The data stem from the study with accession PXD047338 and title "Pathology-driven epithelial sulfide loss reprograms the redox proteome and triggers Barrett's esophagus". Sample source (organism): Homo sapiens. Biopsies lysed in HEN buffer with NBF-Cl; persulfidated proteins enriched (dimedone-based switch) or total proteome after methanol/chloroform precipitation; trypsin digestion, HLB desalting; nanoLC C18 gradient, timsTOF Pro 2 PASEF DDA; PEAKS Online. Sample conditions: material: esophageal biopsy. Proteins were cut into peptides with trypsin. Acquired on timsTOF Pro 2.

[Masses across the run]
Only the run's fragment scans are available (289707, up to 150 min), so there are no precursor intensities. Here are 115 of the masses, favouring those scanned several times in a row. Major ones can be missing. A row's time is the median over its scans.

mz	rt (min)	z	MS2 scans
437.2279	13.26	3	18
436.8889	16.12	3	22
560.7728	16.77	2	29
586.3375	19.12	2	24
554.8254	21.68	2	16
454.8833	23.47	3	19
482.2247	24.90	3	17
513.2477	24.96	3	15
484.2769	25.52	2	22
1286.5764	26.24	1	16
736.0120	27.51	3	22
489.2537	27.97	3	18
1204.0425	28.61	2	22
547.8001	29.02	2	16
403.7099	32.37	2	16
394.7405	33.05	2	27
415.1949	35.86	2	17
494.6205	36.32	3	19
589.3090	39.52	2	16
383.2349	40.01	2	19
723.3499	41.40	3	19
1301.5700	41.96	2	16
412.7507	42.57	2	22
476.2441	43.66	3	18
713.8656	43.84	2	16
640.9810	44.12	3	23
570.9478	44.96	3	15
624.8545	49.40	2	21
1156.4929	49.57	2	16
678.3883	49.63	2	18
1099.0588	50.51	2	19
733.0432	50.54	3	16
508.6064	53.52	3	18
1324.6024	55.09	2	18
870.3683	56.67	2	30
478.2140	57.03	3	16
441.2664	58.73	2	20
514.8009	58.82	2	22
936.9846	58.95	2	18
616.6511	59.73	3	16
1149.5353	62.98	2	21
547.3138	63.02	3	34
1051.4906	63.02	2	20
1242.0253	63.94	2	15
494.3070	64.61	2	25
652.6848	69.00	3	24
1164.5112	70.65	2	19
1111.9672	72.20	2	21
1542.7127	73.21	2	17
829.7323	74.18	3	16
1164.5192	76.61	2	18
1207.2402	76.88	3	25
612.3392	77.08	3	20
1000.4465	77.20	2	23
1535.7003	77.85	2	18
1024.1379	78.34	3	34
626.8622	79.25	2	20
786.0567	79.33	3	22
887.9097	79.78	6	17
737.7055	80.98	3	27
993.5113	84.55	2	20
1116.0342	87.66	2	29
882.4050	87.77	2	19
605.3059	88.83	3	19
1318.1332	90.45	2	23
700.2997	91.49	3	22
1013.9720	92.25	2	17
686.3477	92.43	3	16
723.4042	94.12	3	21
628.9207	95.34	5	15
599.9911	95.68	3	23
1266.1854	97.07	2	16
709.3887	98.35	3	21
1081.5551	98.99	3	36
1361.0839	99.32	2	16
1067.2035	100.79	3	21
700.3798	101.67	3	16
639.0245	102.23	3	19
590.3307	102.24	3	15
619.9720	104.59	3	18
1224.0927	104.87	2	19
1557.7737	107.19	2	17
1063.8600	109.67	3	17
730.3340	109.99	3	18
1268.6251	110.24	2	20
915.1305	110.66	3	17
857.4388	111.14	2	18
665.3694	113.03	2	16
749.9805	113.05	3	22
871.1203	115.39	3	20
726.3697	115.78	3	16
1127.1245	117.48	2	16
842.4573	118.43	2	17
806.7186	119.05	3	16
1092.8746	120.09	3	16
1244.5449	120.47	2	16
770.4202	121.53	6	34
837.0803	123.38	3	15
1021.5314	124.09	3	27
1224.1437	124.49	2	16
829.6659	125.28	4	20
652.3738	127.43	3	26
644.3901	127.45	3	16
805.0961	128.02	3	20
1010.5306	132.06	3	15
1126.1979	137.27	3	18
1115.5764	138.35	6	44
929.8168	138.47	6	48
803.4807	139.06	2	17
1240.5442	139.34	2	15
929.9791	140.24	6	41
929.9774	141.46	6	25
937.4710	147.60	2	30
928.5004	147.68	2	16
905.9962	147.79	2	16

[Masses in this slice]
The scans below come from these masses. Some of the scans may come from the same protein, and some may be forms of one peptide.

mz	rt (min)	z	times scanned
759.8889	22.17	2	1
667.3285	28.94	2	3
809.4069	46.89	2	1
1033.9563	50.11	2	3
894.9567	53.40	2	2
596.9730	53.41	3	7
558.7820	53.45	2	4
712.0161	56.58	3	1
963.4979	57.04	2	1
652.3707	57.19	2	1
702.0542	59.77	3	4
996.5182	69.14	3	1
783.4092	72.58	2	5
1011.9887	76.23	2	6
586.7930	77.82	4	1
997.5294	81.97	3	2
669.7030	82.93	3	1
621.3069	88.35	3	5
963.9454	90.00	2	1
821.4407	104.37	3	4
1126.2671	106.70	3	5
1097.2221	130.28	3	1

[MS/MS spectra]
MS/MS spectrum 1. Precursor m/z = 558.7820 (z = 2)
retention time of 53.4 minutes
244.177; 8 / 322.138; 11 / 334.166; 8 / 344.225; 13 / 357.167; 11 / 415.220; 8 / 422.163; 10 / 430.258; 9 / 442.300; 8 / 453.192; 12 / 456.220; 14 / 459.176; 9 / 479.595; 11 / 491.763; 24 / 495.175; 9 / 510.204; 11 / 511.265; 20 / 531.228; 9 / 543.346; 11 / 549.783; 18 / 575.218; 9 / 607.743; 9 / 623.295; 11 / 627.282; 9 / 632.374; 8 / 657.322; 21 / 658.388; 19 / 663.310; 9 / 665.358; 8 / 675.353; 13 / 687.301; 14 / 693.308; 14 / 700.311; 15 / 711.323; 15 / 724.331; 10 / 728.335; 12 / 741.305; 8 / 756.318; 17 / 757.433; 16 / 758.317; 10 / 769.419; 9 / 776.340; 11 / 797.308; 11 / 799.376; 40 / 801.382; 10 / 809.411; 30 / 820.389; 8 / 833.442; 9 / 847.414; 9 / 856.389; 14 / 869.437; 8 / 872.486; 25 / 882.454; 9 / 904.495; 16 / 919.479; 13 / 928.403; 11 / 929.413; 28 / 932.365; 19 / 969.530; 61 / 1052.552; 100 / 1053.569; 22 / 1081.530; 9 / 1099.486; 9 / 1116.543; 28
What each peak is:
969.530  y9
872.486  y8
658.388  y6
549.783  precursor-H2O++
756.318  b7-H2O
757.433  y7
687.301  b6
543.346  y5
430.258  y4
Proposed peptide: M[+15.9949]PDVDISVPK, very high
From: Neuroblast differentiation-associated protein AHNAK (AHNAK, Q09666)

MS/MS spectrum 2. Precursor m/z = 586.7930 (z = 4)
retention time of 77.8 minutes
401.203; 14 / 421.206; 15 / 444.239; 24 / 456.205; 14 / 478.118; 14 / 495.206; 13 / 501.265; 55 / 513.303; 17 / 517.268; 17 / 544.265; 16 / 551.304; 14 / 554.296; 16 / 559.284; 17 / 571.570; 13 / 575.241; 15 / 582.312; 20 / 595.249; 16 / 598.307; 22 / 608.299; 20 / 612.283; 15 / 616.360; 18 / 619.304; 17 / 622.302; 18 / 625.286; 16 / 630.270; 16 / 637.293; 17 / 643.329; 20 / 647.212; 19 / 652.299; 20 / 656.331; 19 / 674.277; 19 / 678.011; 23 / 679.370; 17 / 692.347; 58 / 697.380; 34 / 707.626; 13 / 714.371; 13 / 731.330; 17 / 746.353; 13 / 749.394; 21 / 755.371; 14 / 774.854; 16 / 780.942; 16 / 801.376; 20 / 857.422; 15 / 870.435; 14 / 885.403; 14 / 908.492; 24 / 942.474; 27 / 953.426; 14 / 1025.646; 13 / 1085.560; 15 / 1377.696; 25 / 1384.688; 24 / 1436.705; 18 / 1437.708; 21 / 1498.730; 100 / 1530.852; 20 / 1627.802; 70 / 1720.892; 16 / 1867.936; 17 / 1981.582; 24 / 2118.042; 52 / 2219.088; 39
What each peak is:
501.265  y5
697.380  b7
444.239  y4
679.370  b7-H2O
513.303  b5
774.854  y15++
625.286  y12++
857.422  y8
746.353  y14++
Proposed peptide: IKGDVPSVGLEGPDVDLQGPEAK with an aluminium ion in place of three protons (+23.958 Da); the site is not settled, low
From: Neuroblast differentiation-associated protein AHNAK (AHNAK, Q09666), if the peptide is right

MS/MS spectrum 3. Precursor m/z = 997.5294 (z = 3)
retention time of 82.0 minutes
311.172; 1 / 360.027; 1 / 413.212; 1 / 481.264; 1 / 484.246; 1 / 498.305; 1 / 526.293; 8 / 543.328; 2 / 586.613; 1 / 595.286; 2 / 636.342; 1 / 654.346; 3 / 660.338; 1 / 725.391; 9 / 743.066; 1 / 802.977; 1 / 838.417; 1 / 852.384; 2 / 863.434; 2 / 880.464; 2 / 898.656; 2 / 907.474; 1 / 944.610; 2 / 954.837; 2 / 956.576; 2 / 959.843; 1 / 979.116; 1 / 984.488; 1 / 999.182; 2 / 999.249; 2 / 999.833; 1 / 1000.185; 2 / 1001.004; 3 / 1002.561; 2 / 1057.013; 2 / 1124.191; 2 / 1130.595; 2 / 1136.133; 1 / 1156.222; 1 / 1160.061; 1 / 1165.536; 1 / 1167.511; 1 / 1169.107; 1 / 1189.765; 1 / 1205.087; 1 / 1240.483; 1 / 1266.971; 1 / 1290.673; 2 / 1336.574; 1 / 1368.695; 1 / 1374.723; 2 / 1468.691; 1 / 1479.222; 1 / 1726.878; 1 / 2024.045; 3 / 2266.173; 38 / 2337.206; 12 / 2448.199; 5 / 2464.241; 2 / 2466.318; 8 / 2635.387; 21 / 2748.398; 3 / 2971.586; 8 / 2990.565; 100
What each peak is:
2990.565  precursor
2266.173  y23
2635.387  y27
2337.206  y24
725.391  b8
526.293  b6
2448.199  y25-NH3
654.346  b7
863.434  y17++
1374.723  y28++
636.342  b7-H2O
1169.107  y24++
1368.695  y13-H2O
413.212  b5
Proposed peptide: GGQIGLQAPGLSVSGPQGHLESGSGKVTFPK, low
From: Neuroblast differentiation-associated protein AHNAK (AHNAK, Q09666), if the peptide is right

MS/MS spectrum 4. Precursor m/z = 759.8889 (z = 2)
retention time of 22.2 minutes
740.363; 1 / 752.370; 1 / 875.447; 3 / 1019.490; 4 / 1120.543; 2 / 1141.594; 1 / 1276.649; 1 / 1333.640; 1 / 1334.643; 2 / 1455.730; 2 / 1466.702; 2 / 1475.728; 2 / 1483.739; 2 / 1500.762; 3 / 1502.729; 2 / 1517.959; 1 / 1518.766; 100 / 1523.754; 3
What each peak is:
1518.766  precursor
1019.490  y11
875.447  y9
1120.543  y12
1334.643  y15 M+1
1333.640  y15
1276.649  y14
1141.594  b13
Proposed peptide: GKGGVTGSPEASISGSK, high
From: Neuroblast differentiation-associated protein AHNAK (AHNAK, Q09666)

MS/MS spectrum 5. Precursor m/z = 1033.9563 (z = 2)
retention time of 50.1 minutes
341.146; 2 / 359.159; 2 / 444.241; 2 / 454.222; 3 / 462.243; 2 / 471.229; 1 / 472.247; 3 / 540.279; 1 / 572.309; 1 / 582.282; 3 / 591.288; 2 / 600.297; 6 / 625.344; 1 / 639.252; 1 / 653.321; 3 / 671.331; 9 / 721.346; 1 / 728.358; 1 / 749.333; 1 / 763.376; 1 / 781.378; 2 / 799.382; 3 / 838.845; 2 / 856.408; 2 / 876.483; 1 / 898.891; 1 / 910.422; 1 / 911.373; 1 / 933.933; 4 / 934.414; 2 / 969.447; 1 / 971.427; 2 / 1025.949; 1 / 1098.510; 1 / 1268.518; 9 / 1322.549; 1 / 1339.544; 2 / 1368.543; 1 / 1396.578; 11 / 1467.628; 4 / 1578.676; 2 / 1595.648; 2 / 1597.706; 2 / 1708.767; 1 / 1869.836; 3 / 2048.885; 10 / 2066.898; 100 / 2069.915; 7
What each peak is:
2066.898  precursor
1396.578  y13
671.331  b7
1268.518  y11
600.297  b6
1467.628  y14
933.933  y18++
472.247  b5
799.382  b9
653.321  b7-H2O
454.222  b5-H2O
582.282  b6-H2O
781.378  b9-H2O
856.408  b10
971.427  b11
591.288  y5
1578.676  y15-NH3
341.146  b4-H2O
1339.544  y12
444.241  y4-H2O
359.159  b4
1708.767  y16
910.422  y7
728.358  b8
1322.549  y12-NH3
Proposed peptide: AEASIQAGAGDGEW[+3.9949]EESEVK, high
From: Neuroblast differentiation-associated protein AHNAK (AHNAK, Q09666)

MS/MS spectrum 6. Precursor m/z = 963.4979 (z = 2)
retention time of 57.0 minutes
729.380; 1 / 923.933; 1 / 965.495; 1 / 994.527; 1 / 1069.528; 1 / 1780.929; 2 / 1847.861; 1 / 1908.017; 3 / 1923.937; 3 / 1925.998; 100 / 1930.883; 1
What each peak is:
1925.998  precursor
994.527  y10
1069.528  b11
Proposed peptide: GGLKGSEVGFHGAAPDISVK, low
From: Neuroblast differentiation-associated protein AHNAK (AHNAK, Q09666), if the peptide is right

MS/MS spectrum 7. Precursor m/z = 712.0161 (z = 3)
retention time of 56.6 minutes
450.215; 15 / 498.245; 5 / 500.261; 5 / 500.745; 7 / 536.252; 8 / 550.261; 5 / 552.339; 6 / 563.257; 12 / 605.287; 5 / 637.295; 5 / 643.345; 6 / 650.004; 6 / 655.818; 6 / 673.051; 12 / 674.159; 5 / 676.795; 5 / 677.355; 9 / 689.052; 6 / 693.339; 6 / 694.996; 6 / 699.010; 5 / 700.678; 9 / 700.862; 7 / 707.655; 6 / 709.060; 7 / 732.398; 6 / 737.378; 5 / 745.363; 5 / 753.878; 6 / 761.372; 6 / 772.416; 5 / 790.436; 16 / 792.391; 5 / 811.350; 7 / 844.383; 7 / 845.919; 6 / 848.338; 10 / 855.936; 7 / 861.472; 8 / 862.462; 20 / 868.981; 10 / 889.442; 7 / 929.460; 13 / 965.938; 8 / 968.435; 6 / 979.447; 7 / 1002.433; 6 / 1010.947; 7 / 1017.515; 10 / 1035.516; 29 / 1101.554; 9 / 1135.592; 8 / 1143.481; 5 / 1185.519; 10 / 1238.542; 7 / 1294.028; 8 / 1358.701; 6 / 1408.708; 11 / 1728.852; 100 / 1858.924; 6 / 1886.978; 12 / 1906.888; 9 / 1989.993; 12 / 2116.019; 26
What each peak is:
1035.516  y10
790.436  y7
450.215  y4
929.460  y17-H2O++
1989.993  y19
1017.515  y10-H2O
677.355  y6
861.472  y8
1858.924  y17-NH3
637.295  b13++
772.416  y7-H2O
550.261  b11++
Proposed peptide: GSGGEW[+15.9949]KGPQVSSALNLDTSK, very low; GSGGEWKGP[+15.9949]QVSSALNLDTSK, very low
From: Neuroblast differentiation-associated protein AHNAK (AHNAK, Q09666), if the peptide is right

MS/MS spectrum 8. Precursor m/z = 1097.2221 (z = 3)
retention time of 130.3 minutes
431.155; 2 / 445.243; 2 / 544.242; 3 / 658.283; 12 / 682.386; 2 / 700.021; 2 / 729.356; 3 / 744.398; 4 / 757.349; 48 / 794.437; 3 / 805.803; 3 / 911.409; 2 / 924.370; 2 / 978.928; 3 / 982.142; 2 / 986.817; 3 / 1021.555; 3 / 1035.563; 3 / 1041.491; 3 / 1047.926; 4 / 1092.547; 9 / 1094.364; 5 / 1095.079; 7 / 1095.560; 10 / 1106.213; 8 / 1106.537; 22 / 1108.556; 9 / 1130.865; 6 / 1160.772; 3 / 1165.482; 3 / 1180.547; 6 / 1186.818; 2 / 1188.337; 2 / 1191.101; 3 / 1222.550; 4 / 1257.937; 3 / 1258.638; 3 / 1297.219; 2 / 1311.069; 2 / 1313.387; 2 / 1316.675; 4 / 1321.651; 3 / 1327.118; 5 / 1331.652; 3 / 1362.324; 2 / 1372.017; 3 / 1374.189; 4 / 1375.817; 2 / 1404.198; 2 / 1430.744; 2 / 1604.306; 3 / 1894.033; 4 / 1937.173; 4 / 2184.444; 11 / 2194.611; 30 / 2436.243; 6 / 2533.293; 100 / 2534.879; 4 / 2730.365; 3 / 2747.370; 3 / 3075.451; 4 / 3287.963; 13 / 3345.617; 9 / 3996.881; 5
What each peak is:
2533.293  y26
757.349  b7
658.283  b6
2436.243  y25
1316.675  y27++
1894.033  y19
544.242  b5
729.356  a7
1258.638  y26-NH3++
911.409  b9
431.155  b4
Proposed peptide: [-17.0265]-QGFDLNVPGGEIDASLKAPDVDVNIAGPDAALK, low
From: Neuroblast differentiation-associated protein AHNAK (AHNAK, Q09666), if the peptide is right

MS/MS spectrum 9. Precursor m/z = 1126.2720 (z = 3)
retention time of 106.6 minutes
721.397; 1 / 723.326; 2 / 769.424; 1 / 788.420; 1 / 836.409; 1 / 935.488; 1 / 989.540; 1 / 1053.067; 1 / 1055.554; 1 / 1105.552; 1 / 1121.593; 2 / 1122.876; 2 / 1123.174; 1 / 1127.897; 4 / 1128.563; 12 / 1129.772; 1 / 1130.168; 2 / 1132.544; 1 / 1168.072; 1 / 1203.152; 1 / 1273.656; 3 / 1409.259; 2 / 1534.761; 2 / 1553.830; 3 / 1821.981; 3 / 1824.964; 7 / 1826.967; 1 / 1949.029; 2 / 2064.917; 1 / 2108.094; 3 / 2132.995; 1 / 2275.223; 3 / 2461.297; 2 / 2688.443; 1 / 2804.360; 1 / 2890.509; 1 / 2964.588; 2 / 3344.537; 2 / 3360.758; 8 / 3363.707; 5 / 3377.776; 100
What each peak is:
1824.964  y18
1273.656  y12
2688.443  b30
2890.509  y30
Proposed peptide: GSLGATGEIKGPTVGGGLPGIGVQGLEGN[+0.9840]LQM[+15.9949]PGIK, very low; GSLGATGEIKGPTVGGGLPGIGVQ[+0.9840]GLEGNLQMP[+15.9949]GIK, very low; GSLGATGEIKGPTVGGGLPGIGVQ[+0.9840]GLEGNLQM[+15.9949]PGIK, very low
From: Neuroblast differentiation-associated protein AHNAK (AHNAK, Q09666), if the peptide is right

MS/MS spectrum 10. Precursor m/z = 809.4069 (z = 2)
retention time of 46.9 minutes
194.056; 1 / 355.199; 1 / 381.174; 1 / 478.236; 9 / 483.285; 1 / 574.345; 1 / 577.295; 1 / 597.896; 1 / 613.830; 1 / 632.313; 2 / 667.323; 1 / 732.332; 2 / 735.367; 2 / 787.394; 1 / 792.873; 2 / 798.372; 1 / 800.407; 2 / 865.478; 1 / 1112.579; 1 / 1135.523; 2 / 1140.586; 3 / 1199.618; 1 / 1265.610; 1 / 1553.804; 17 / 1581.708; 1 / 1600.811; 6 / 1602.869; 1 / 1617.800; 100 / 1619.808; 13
What each peak is:
1617.800  precursor
478.236  y4
1140.586  b12
1135.523  y11
800.407  precursor-H2O++
735.367  y7
632.313  y12++
577.295  y5
483.285  b5
1199.618  y12-CH4SO
355.199  b4
381.174  y3
Proposed peptide: GPSLKGDLDASVPSM[+15.9949]K, high
From: Neuroblast differentiation-associated protein AHNAK (AHNAK, Q09666)

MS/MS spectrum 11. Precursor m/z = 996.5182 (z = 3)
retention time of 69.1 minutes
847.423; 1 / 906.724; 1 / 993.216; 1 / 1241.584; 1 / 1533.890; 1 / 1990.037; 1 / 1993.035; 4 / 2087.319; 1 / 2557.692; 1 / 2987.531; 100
What each peak is:
847.423  y18++
Proposed peptide: VEGGVKGGQIGLQAPGLSVSGPQGHLESGSGK, low
From: Neuroblast differentiation-associated protein AHNAK (AHNAK, Q09666), if the peptide is right

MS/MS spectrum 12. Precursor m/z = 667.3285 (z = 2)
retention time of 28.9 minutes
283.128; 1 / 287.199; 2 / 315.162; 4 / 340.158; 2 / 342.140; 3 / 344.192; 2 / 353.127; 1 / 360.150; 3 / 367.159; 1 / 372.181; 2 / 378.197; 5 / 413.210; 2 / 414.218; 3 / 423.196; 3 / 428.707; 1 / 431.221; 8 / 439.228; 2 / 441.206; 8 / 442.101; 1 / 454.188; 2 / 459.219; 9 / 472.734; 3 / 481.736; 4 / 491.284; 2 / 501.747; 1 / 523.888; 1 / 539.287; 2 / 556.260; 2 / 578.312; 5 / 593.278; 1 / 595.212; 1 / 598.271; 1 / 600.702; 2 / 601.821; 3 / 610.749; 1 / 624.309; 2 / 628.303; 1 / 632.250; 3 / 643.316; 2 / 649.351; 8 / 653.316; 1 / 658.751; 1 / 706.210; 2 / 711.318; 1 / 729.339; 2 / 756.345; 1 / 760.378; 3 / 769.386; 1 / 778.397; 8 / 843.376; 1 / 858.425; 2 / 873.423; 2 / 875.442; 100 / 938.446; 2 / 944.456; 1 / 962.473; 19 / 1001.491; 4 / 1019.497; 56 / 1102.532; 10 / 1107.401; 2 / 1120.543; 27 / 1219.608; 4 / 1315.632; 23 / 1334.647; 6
Relative to scan 4, this peptide measures about 185.12 Da lighter. Shared peaks include scan 4's y9, y11 and y12.
What each peak is:
875.442  y9
1019.497  y11
1120.543  y12
962.473  y10
1102.532  y12-H2O
459.219  b6
649.351  y7
441.206  b6-H2O
431.221  a6
778.397  y8
378.197  y4
578.312  y6
315.162  b4
1001.491  y11-H2O
481.736  y10++
1219.608  y13
472.734  y10-H2O++
760.378  y8-H2O
344.192  a5
491.284  y5
858.425  y9-NH3
372.181  b5
556.260  b7
938.446  b11-H2O
501.747  y11-NH3++
756.345  b9
843.376  b10
944.456  y10-H2O
Proposed peptide: GGVTGSPEASISGSK, very high
From: Neuroblast differentiation-associated protein AHNAK (AHNAK, Q09666)

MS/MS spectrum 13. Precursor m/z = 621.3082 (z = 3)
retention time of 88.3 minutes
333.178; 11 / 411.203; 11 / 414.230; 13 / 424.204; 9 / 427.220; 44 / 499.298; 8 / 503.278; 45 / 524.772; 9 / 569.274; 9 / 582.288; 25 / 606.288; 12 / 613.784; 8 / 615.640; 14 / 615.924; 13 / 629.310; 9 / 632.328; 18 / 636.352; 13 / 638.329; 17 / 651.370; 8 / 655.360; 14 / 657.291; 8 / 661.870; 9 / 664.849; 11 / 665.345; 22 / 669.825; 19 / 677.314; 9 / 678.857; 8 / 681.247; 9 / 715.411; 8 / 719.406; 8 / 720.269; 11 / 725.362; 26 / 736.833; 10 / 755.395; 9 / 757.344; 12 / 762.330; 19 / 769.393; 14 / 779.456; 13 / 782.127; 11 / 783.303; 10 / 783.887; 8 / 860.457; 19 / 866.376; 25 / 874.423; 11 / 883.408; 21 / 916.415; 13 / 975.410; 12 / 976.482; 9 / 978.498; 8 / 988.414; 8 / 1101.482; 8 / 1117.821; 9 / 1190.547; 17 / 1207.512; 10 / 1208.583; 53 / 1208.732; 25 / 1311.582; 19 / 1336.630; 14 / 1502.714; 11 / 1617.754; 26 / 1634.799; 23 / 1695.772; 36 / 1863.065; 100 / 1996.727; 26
What each peak is:
1208.583  y11
503.278  y5
1617.754  y16-NH3
725.362  y14++
1634.799  y16
632.328  y6
1190.547  y11-H2O
1336.630  y13
615.640  precursor-NH3+++
636.352  b7-H2O
333.178  y3
Proposed peptide: VQANLGAPDINIEGLDAK with an aluminium ion in place of three protons (+23.958 Da); the site is not settled, low
From: Neuroblast differentiation-associated protein AHNAK (AHNAK, Q09666), if the peptide is right

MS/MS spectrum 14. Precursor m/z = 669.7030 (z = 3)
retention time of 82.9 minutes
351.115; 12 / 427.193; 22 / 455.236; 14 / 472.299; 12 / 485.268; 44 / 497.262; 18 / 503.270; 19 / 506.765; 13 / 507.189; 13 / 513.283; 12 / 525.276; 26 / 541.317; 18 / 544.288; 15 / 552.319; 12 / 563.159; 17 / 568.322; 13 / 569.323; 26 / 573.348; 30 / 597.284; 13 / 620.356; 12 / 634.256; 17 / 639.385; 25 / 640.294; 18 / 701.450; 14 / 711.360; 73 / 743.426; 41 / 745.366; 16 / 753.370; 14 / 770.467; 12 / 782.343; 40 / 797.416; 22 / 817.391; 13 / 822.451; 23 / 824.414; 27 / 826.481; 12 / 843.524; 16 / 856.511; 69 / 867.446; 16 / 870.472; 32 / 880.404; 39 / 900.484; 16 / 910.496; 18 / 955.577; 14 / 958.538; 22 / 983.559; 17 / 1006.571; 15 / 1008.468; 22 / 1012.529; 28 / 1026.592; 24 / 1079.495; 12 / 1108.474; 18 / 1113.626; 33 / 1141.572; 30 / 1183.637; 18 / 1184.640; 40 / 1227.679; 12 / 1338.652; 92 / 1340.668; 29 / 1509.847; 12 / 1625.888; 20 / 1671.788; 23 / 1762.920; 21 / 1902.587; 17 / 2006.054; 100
What each peak is:
824.414  b8
958.538  y9
843.524  y8
701.450  y6
597.284  b6
1509.847  y15
Proposed peptide: APDVDVNIAGPDAALKVDVK, high
From: Neuroblast differentiation-associated protein AHNAK (AHNAK, Q09666)

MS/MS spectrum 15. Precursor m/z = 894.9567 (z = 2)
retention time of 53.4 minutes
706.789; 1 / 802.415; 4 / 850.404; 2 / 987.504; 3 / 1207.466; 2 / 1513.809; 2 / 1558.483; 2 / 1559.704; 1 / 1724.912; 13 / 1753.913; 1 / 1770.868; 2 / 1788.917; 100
What each peak is:
1788.917  precursor
802.415  y8
987.504  b10
1513.809  y16
Proposed peptide: M[+15.9949]QVGGDGVKVPGIDATTK, low
From: Neuroblast differentiation-associated protein AHNAK (AHNAK, Q09666), if the peptide is right

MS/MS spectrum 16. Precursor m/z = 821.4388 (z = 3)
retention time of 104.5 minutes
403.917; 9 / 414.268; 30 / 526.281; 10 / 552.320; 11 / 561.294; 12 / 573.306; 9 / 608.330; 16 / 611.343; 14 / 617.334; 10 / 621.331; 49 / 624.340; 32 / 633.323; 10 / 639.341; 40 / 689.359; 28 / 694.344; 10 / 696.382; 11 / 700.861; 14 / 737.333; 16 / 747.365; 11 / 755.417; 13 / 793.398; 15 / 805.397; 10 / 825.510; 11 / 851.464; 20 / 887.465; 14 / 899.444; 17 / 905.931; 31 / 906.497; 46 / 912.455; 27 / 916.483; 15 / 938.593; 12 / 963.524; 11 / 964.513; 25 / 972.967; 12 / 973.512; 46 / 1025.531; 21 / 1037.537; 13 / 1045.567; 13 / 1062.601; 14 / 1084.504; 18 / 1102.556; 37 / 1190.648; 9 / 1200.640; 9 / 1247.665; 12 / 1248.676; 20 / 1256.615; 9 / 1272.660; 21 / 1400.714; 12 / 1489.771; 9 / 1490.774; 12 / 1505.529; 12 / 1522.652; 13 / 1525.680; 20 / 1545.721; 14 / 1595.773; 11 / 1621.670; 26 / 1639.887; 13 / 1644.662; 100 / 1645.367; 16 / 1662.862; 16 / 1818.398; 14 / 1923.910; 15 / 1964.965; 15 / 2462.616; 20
What each peak is:
621.331  b8-H2O
906.497  b11
973.512  y9
639.341  b8
1102.556  y10
414.268  y4
689.359  y6
1272.660  y12
608.330  y11++
916.483  y8
1062.601  b13
700.861  y13++
1045.567  y22-H2O++
1400.714  y13
1247.665  b15
963.524  b12
1190.648  b14
Proposed peptide: GPTVGGGLPGIGVQGLEGNLQM[+15.9949]PGIK, high
From: Neuroblast differentiation-associated protein AHNAK (AHNAK, Q09666)

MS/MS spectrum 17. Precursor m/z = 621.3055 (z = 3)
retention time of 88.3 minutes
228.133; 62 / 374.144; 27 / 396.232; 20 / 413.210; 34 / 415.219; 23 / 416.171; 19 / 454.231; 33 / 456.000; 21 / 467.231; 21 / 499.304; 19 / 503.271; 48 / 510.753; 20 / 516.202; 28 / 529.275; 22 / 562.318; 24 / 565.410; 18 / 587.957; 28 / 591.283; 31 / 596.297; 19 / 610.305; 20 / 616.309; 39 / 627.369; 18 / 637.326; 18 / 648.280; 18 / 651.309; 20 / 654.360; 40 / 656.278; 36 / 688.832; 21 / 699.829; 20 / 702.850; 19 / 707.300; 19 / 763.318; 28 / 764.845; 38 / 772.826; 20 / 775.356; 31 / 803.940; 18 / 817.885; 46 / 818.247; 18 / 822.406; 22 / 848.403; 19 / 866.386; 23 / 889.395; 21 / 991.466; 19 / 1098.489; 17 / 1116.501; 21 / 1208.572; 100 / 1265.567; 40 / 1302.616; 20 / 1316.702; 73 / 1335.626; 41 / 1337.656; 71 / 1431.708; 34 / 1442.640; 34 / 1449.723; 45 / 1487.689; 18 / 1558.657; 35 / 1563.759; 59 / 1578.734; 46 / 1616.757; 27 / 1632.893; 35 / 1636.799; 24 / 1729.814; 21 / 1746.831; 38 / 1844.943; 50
What each peak is:
1208.572  y11
228.133  b2
1563.759  y15
1449.723  y14
654.360  b7
656.278  y6
413.210  b4
1431.708  y14-H2O
1616.757  y16-H2O
866.386  y8-NH3
637.326  b7-NH3
Proposed peptide: VQANLGAPDINIEGLDAK and an aluminium ion in place of three protons (+23.958 Da), position not fixed by the fragments, low
From: Neuroblast differentiation-associated protein AHNAK (AHNAK, Q09666), if the peptide is right

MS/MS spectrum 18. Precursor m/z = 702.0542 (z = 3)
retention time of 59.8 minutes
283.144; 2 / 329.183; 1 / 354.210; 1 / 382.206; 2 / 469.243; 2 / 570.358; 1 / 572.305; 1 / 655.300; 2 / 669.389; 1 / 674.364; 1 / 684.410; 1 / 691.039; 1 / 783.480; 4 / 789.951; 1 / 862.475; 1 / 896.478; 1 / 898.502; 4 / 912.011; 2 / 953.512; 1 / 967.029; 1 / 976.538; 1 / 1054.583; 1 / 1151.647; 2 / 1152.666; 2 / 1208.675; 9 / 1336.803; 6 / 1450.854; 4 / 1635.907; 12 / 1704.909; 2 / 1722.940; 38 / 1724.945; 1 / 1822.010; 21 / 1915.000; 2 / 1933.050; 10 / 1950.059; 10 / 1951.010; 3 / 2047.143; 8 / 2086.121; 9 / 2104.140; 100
What each peak is:
2104.140  precursor
1722.940  y17
1822.010  y18
1635.907  y16
1933.050  y19-NH3
1950.059  y19
1208.675  y12
2047.143  y20
898.502  y8
783.480  y7
1151.647  y11
382.206  b4
283.144  b3
1704.909  y17-H2O
655.300  b7
469.243  b5
684.410  y6
570.358  y5
789.951  y15++
354.210  a4
967.029  y19-NH3++
896.478  b9
953.512  b10
1054.583  y10
Proposed peptide: GPQVSGELKGPGVDVNLKGPR, very high
From: Neuroblast differentiation-associated protein AHNAK (AHNAK, Q09666)

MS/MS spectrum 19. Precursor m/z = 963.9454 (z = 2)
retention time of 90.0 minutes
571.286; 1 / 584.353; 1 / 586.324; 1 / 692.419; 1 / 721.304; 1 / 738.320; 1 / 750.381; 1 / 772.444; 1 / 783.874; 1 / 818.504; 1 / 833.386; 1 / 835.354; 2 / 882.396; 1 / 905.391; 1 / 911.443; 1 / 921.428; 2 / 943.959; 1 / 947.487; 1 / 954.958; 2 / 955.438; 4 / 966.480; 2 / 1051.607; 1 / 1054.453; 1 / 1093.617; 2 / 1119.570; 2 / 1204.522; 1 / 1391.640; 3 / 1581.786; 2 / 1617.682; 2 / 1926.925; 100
What each peak is:
955.438  precursor-NH3++
1119.570  y10
954.958  precursor-H2O++
721.304  b7
905.391  b9
Proposed peptide: GP[+15.9949]AFNM[+15.9949]ASPESDFGINLK, very low
From: Neuroblast differentiation-associated protein AHNAK (AHNAK, Q09666), if the peptide is right

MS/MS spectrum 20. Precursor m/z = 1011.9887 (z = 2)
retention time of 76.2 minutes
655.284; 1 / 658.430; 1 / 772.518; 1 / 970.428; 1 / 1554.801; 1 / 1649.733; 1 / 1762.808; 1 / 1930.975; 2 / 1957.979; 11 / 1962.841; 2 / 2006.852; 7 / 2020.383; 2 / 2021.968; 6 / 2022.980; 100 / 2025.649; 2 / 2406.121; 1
What each peak is:
2022.980  precursor
1762.808  b17-NH3
1649.733  b16-NH3
Proposed peptide: FSM[+15.9949]PGFKGEGPDVDVSLPK, low
From: Neuroblast differentiation-associated protein AHNAK (AHNAK, Q09666), if the peptide is right

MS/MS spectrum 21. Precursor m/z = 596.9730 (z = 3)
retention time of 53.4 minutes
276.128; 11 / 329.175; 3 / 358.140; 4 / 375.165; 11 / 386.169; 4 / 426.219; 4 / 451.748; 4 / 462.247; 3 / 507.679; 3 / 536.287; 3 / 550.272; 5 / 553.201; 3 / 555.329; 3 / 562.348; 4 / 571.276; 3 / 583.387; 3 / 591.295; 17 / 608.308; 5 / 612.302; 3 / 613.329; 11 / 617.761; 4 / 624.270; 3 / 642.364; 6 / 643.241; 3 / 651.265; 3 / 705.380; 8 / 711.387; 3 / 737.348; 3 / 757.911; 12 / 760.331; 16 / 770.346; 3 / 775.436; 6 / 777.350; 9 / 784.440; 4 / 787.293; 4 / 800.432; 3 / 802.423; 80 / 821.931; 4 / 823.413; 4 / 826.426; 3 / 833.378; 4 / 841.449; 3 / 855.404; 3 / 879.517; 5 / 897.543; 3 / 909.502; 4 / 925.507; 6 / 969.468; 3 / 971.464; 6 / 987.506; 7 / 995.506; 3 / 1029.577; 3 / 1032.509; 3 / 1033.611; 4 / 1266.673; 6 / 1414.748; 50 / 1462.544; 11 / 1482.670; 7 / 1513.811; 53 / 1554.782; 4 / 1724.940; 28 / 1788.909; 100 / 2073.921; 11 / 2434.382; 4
What each peak is:
1788.909  precursor
802.423  y8
1513.811  y16
1414.748  y15
591.295  precursor-NH3+++
760.331  b8
375.165  b3
705.380  y7
987.506  b10
358.140  b3-NH3
571.276  b12++
643.241  b7-H2O
969.468  b10-H2O
1029.577  y10
Proposed peptide: M[+15.9949]QVGGDGVKVPGIDATTK, high
From: Neuroblast differentiation-associated protein AHNAK (AHNAK, Q09666)

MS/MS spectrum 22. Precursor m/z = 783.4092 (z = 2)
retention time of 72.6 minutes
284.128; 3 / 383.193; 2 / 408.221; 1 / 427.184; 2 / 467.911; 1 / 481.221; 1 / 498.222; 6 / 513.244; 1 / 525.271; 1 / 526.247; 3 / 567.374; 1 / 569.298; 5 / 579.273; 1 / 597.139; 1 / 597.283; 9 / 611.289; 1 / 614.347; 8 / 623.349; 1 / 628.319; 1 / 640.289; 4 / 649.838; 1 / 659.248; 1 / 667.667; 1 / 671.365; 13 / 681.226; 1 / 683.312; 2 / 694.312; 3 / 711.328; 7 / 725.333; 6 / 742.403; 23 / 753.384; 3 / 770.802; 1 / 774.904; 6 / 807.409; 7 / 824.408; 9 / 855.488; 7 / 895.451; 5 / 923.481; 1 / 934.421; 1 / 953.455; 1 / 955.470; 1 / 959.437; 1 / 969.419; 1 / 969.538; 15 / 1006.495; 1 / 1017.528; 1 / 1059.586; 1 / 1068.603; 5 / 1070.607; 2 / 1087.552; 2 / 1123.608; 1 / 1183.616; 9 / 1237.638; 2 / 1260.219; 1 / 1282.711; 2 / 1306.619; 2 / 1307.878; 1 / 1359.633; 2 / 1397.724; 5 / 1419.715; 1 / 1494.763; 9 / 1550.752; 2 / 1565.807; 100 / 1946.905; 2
What each peak is:
1565.807  precursor
742.403  y8
969.538  y10
671.365  y7
824.408  b8
1494.763  y15
597.283  b6
1183.616  y12
614.347  y6
711.328  b7
855.488  y9
774.904  precursor-NH3++
498.222  b5
895.451  b9
1397.724  y14
1068.603  y11
640.289  int PDVDVN
526.247  int PDVDV
694.312  b7-NH3
284.128  b3
427.184  int PDVD
1282.711  y13
383.193  b4
1306.619  b14
1419.715  b15
579.273  b6-H2O
Proposed peptide: APDVDVNIAGPDAALK, very high
From: Neuroblast differentiation-associated protein AHNAK (AHNAK, Q09666)

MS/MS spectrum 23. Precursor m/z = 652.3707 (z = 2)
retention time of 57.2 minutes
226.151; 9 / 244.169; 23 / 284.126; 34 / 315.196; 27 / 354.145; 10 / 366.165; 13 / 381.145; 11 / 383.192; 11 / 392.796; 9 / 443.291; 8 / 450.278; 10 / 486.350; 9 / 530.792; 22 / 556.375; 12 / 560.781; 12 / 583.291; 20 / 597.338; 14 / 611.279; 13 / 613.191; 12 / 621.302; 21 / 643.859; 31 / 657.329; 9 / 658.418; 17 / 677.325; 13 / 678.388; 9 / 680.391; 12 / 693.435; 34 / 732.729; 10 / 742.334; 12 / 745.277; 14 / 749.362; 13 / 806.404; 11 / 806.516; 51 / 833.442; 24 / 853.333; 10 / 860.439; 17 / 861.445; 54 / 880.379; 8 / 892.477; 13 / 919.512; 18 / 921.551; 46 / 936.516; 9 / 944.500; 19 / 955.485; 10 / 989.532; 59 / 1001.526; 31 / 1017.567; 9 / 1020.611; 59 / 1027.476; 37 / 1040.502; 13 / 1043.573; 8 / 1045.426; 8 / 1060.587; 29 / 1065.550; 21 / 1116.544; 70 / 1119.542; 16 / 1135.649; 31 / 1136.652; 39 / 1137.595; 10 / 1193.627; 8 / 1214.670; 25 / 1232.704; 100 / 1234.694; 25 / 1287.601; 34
What each peak is:
1232.704  y11
989.532  b9
1020.611  y9
861.445  b8
806.516  y7
921.551  y8
1136.652  y10 M+1
693.435  y6
284.126  b3
643.859  precursor-NH3++
1135.649  y10
1060.587  b10
1214.670  y11-H2O
244.169  y2
530.792  b10++
677.325  int PDVDLH
556.375  y5
383.192  b4
450.278  int HLKA
443.291  y4
Proposed peptide: APDVDLHLKAPK, very high
From: Neuroblast differentiation-associated protein AHNAK (AHNAK, Q09666)

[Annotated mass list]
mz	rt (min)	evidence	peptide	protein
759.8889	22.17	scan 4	GKGGVTGSPEASISGSK	AHNAK
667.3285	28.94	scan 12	GGVTGSPEASISGSK	AHNAK
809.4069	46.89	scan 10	GPSLKGDLDASVPSM[+15.9949]K	AHNAK
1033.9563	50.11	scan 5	AEASIQAGAGDGEW[+3.9949]EESEVK	AHNAK
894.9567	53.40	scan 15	M[+15.9949]QVGGDGVKVPGIDATTK (uncertain)	AHNAK, if the peptide is right
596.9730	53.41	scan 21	M[+15.9949]QVGGDGVKVPGIDATTK	AHNAK
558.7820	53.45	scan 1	M[+15.9949]PDVDISVPK	AHNAK
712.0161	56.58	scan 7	GSGGEW[+15.9949]KGPQVSSALNLDTSK (only a guess)	AHNAK, if the peptide is right
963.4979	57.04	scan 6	GGLKGSEVGFHGAAPDISVK (uncertain)	AHNAK, if the peptide is right
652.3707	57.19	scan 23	APDVDLHLKAPK	AHNAK
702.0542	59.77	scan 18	GPQVSGELKGPGVDVNLKGPR	AHNAK
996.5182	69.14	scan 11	VEGGVKGGQIGLQAPGLSVSGPQGHLESGSGK (uncertain)	AHNAK, if the peptide is right
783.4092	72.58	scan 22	APDVDVNIAGPDAALK	AHNAK
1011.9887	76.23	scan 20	FSM[+15.9949]PGFKGEGPDVDVSLPK (uncertain)	AHNAK, if the peptide is right
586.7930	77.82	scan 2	IKGDVPSVGLEGPDVDLQGPEAK + an aluminium ion in place of three protons (+23.958 Da) (site open) (only a guess)	AHNAK, if the peptide is right
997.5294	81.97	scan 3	GGQIGLQAPGLSVSGPQGHLESGSGKVTFPK (uncertain)	AHNAK, if the peptide is right
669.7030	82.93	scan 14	APDVDVNIAGPDAALKVDVK	AHNAK
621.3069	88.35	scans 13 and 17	VQANLGAPDINIEGLDAK with an aluminium ion in place of three protons (+23.958 Da); the site is not settled (only a guess)	AHNAK, if the peptide is right
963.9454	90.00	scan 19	GP[+15.9949]AFNM[+15.9949]ASPESDFGINLK (only a guess)	AHNAK, if the peptide is right
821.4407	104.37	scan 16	GPTVGGGLPGIGVQGLEGNLQM[+15.9949]PGIK	AHNAK
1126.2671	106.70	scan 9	GSLGATGEIKGPTVGGGLPGIGVQGLEGN[+0.9840]LQM[+15.9949]PGIK (only a guess)	AHNAK, if the peptide is right
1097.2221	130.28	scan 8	[-17.0265]-QGFDLNVPGGEIDASLKAPDVDVNIAGPDAALK (uncertain)	AHNAK, if the peptide is right

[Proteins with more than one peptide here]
- Scans 1, 4, 5, 10, 12, 14, 16, 18, 21, 22 and 23: 11 peptides of Neuroblast differentiation-associated protein AHNAK (AHNAK, Q09666). These scans cover residues 4918-4929, 5057-5076, 5145-5154, 5308-5323, 5338-5355, 5426-5446, 5473-5498, 5687-5706 and 5724-5740 of its 5890 residues. Scans 2, 3, 6, 7, 8, 9, 11, 13, 15, 17, 19 and 20 may belong here too.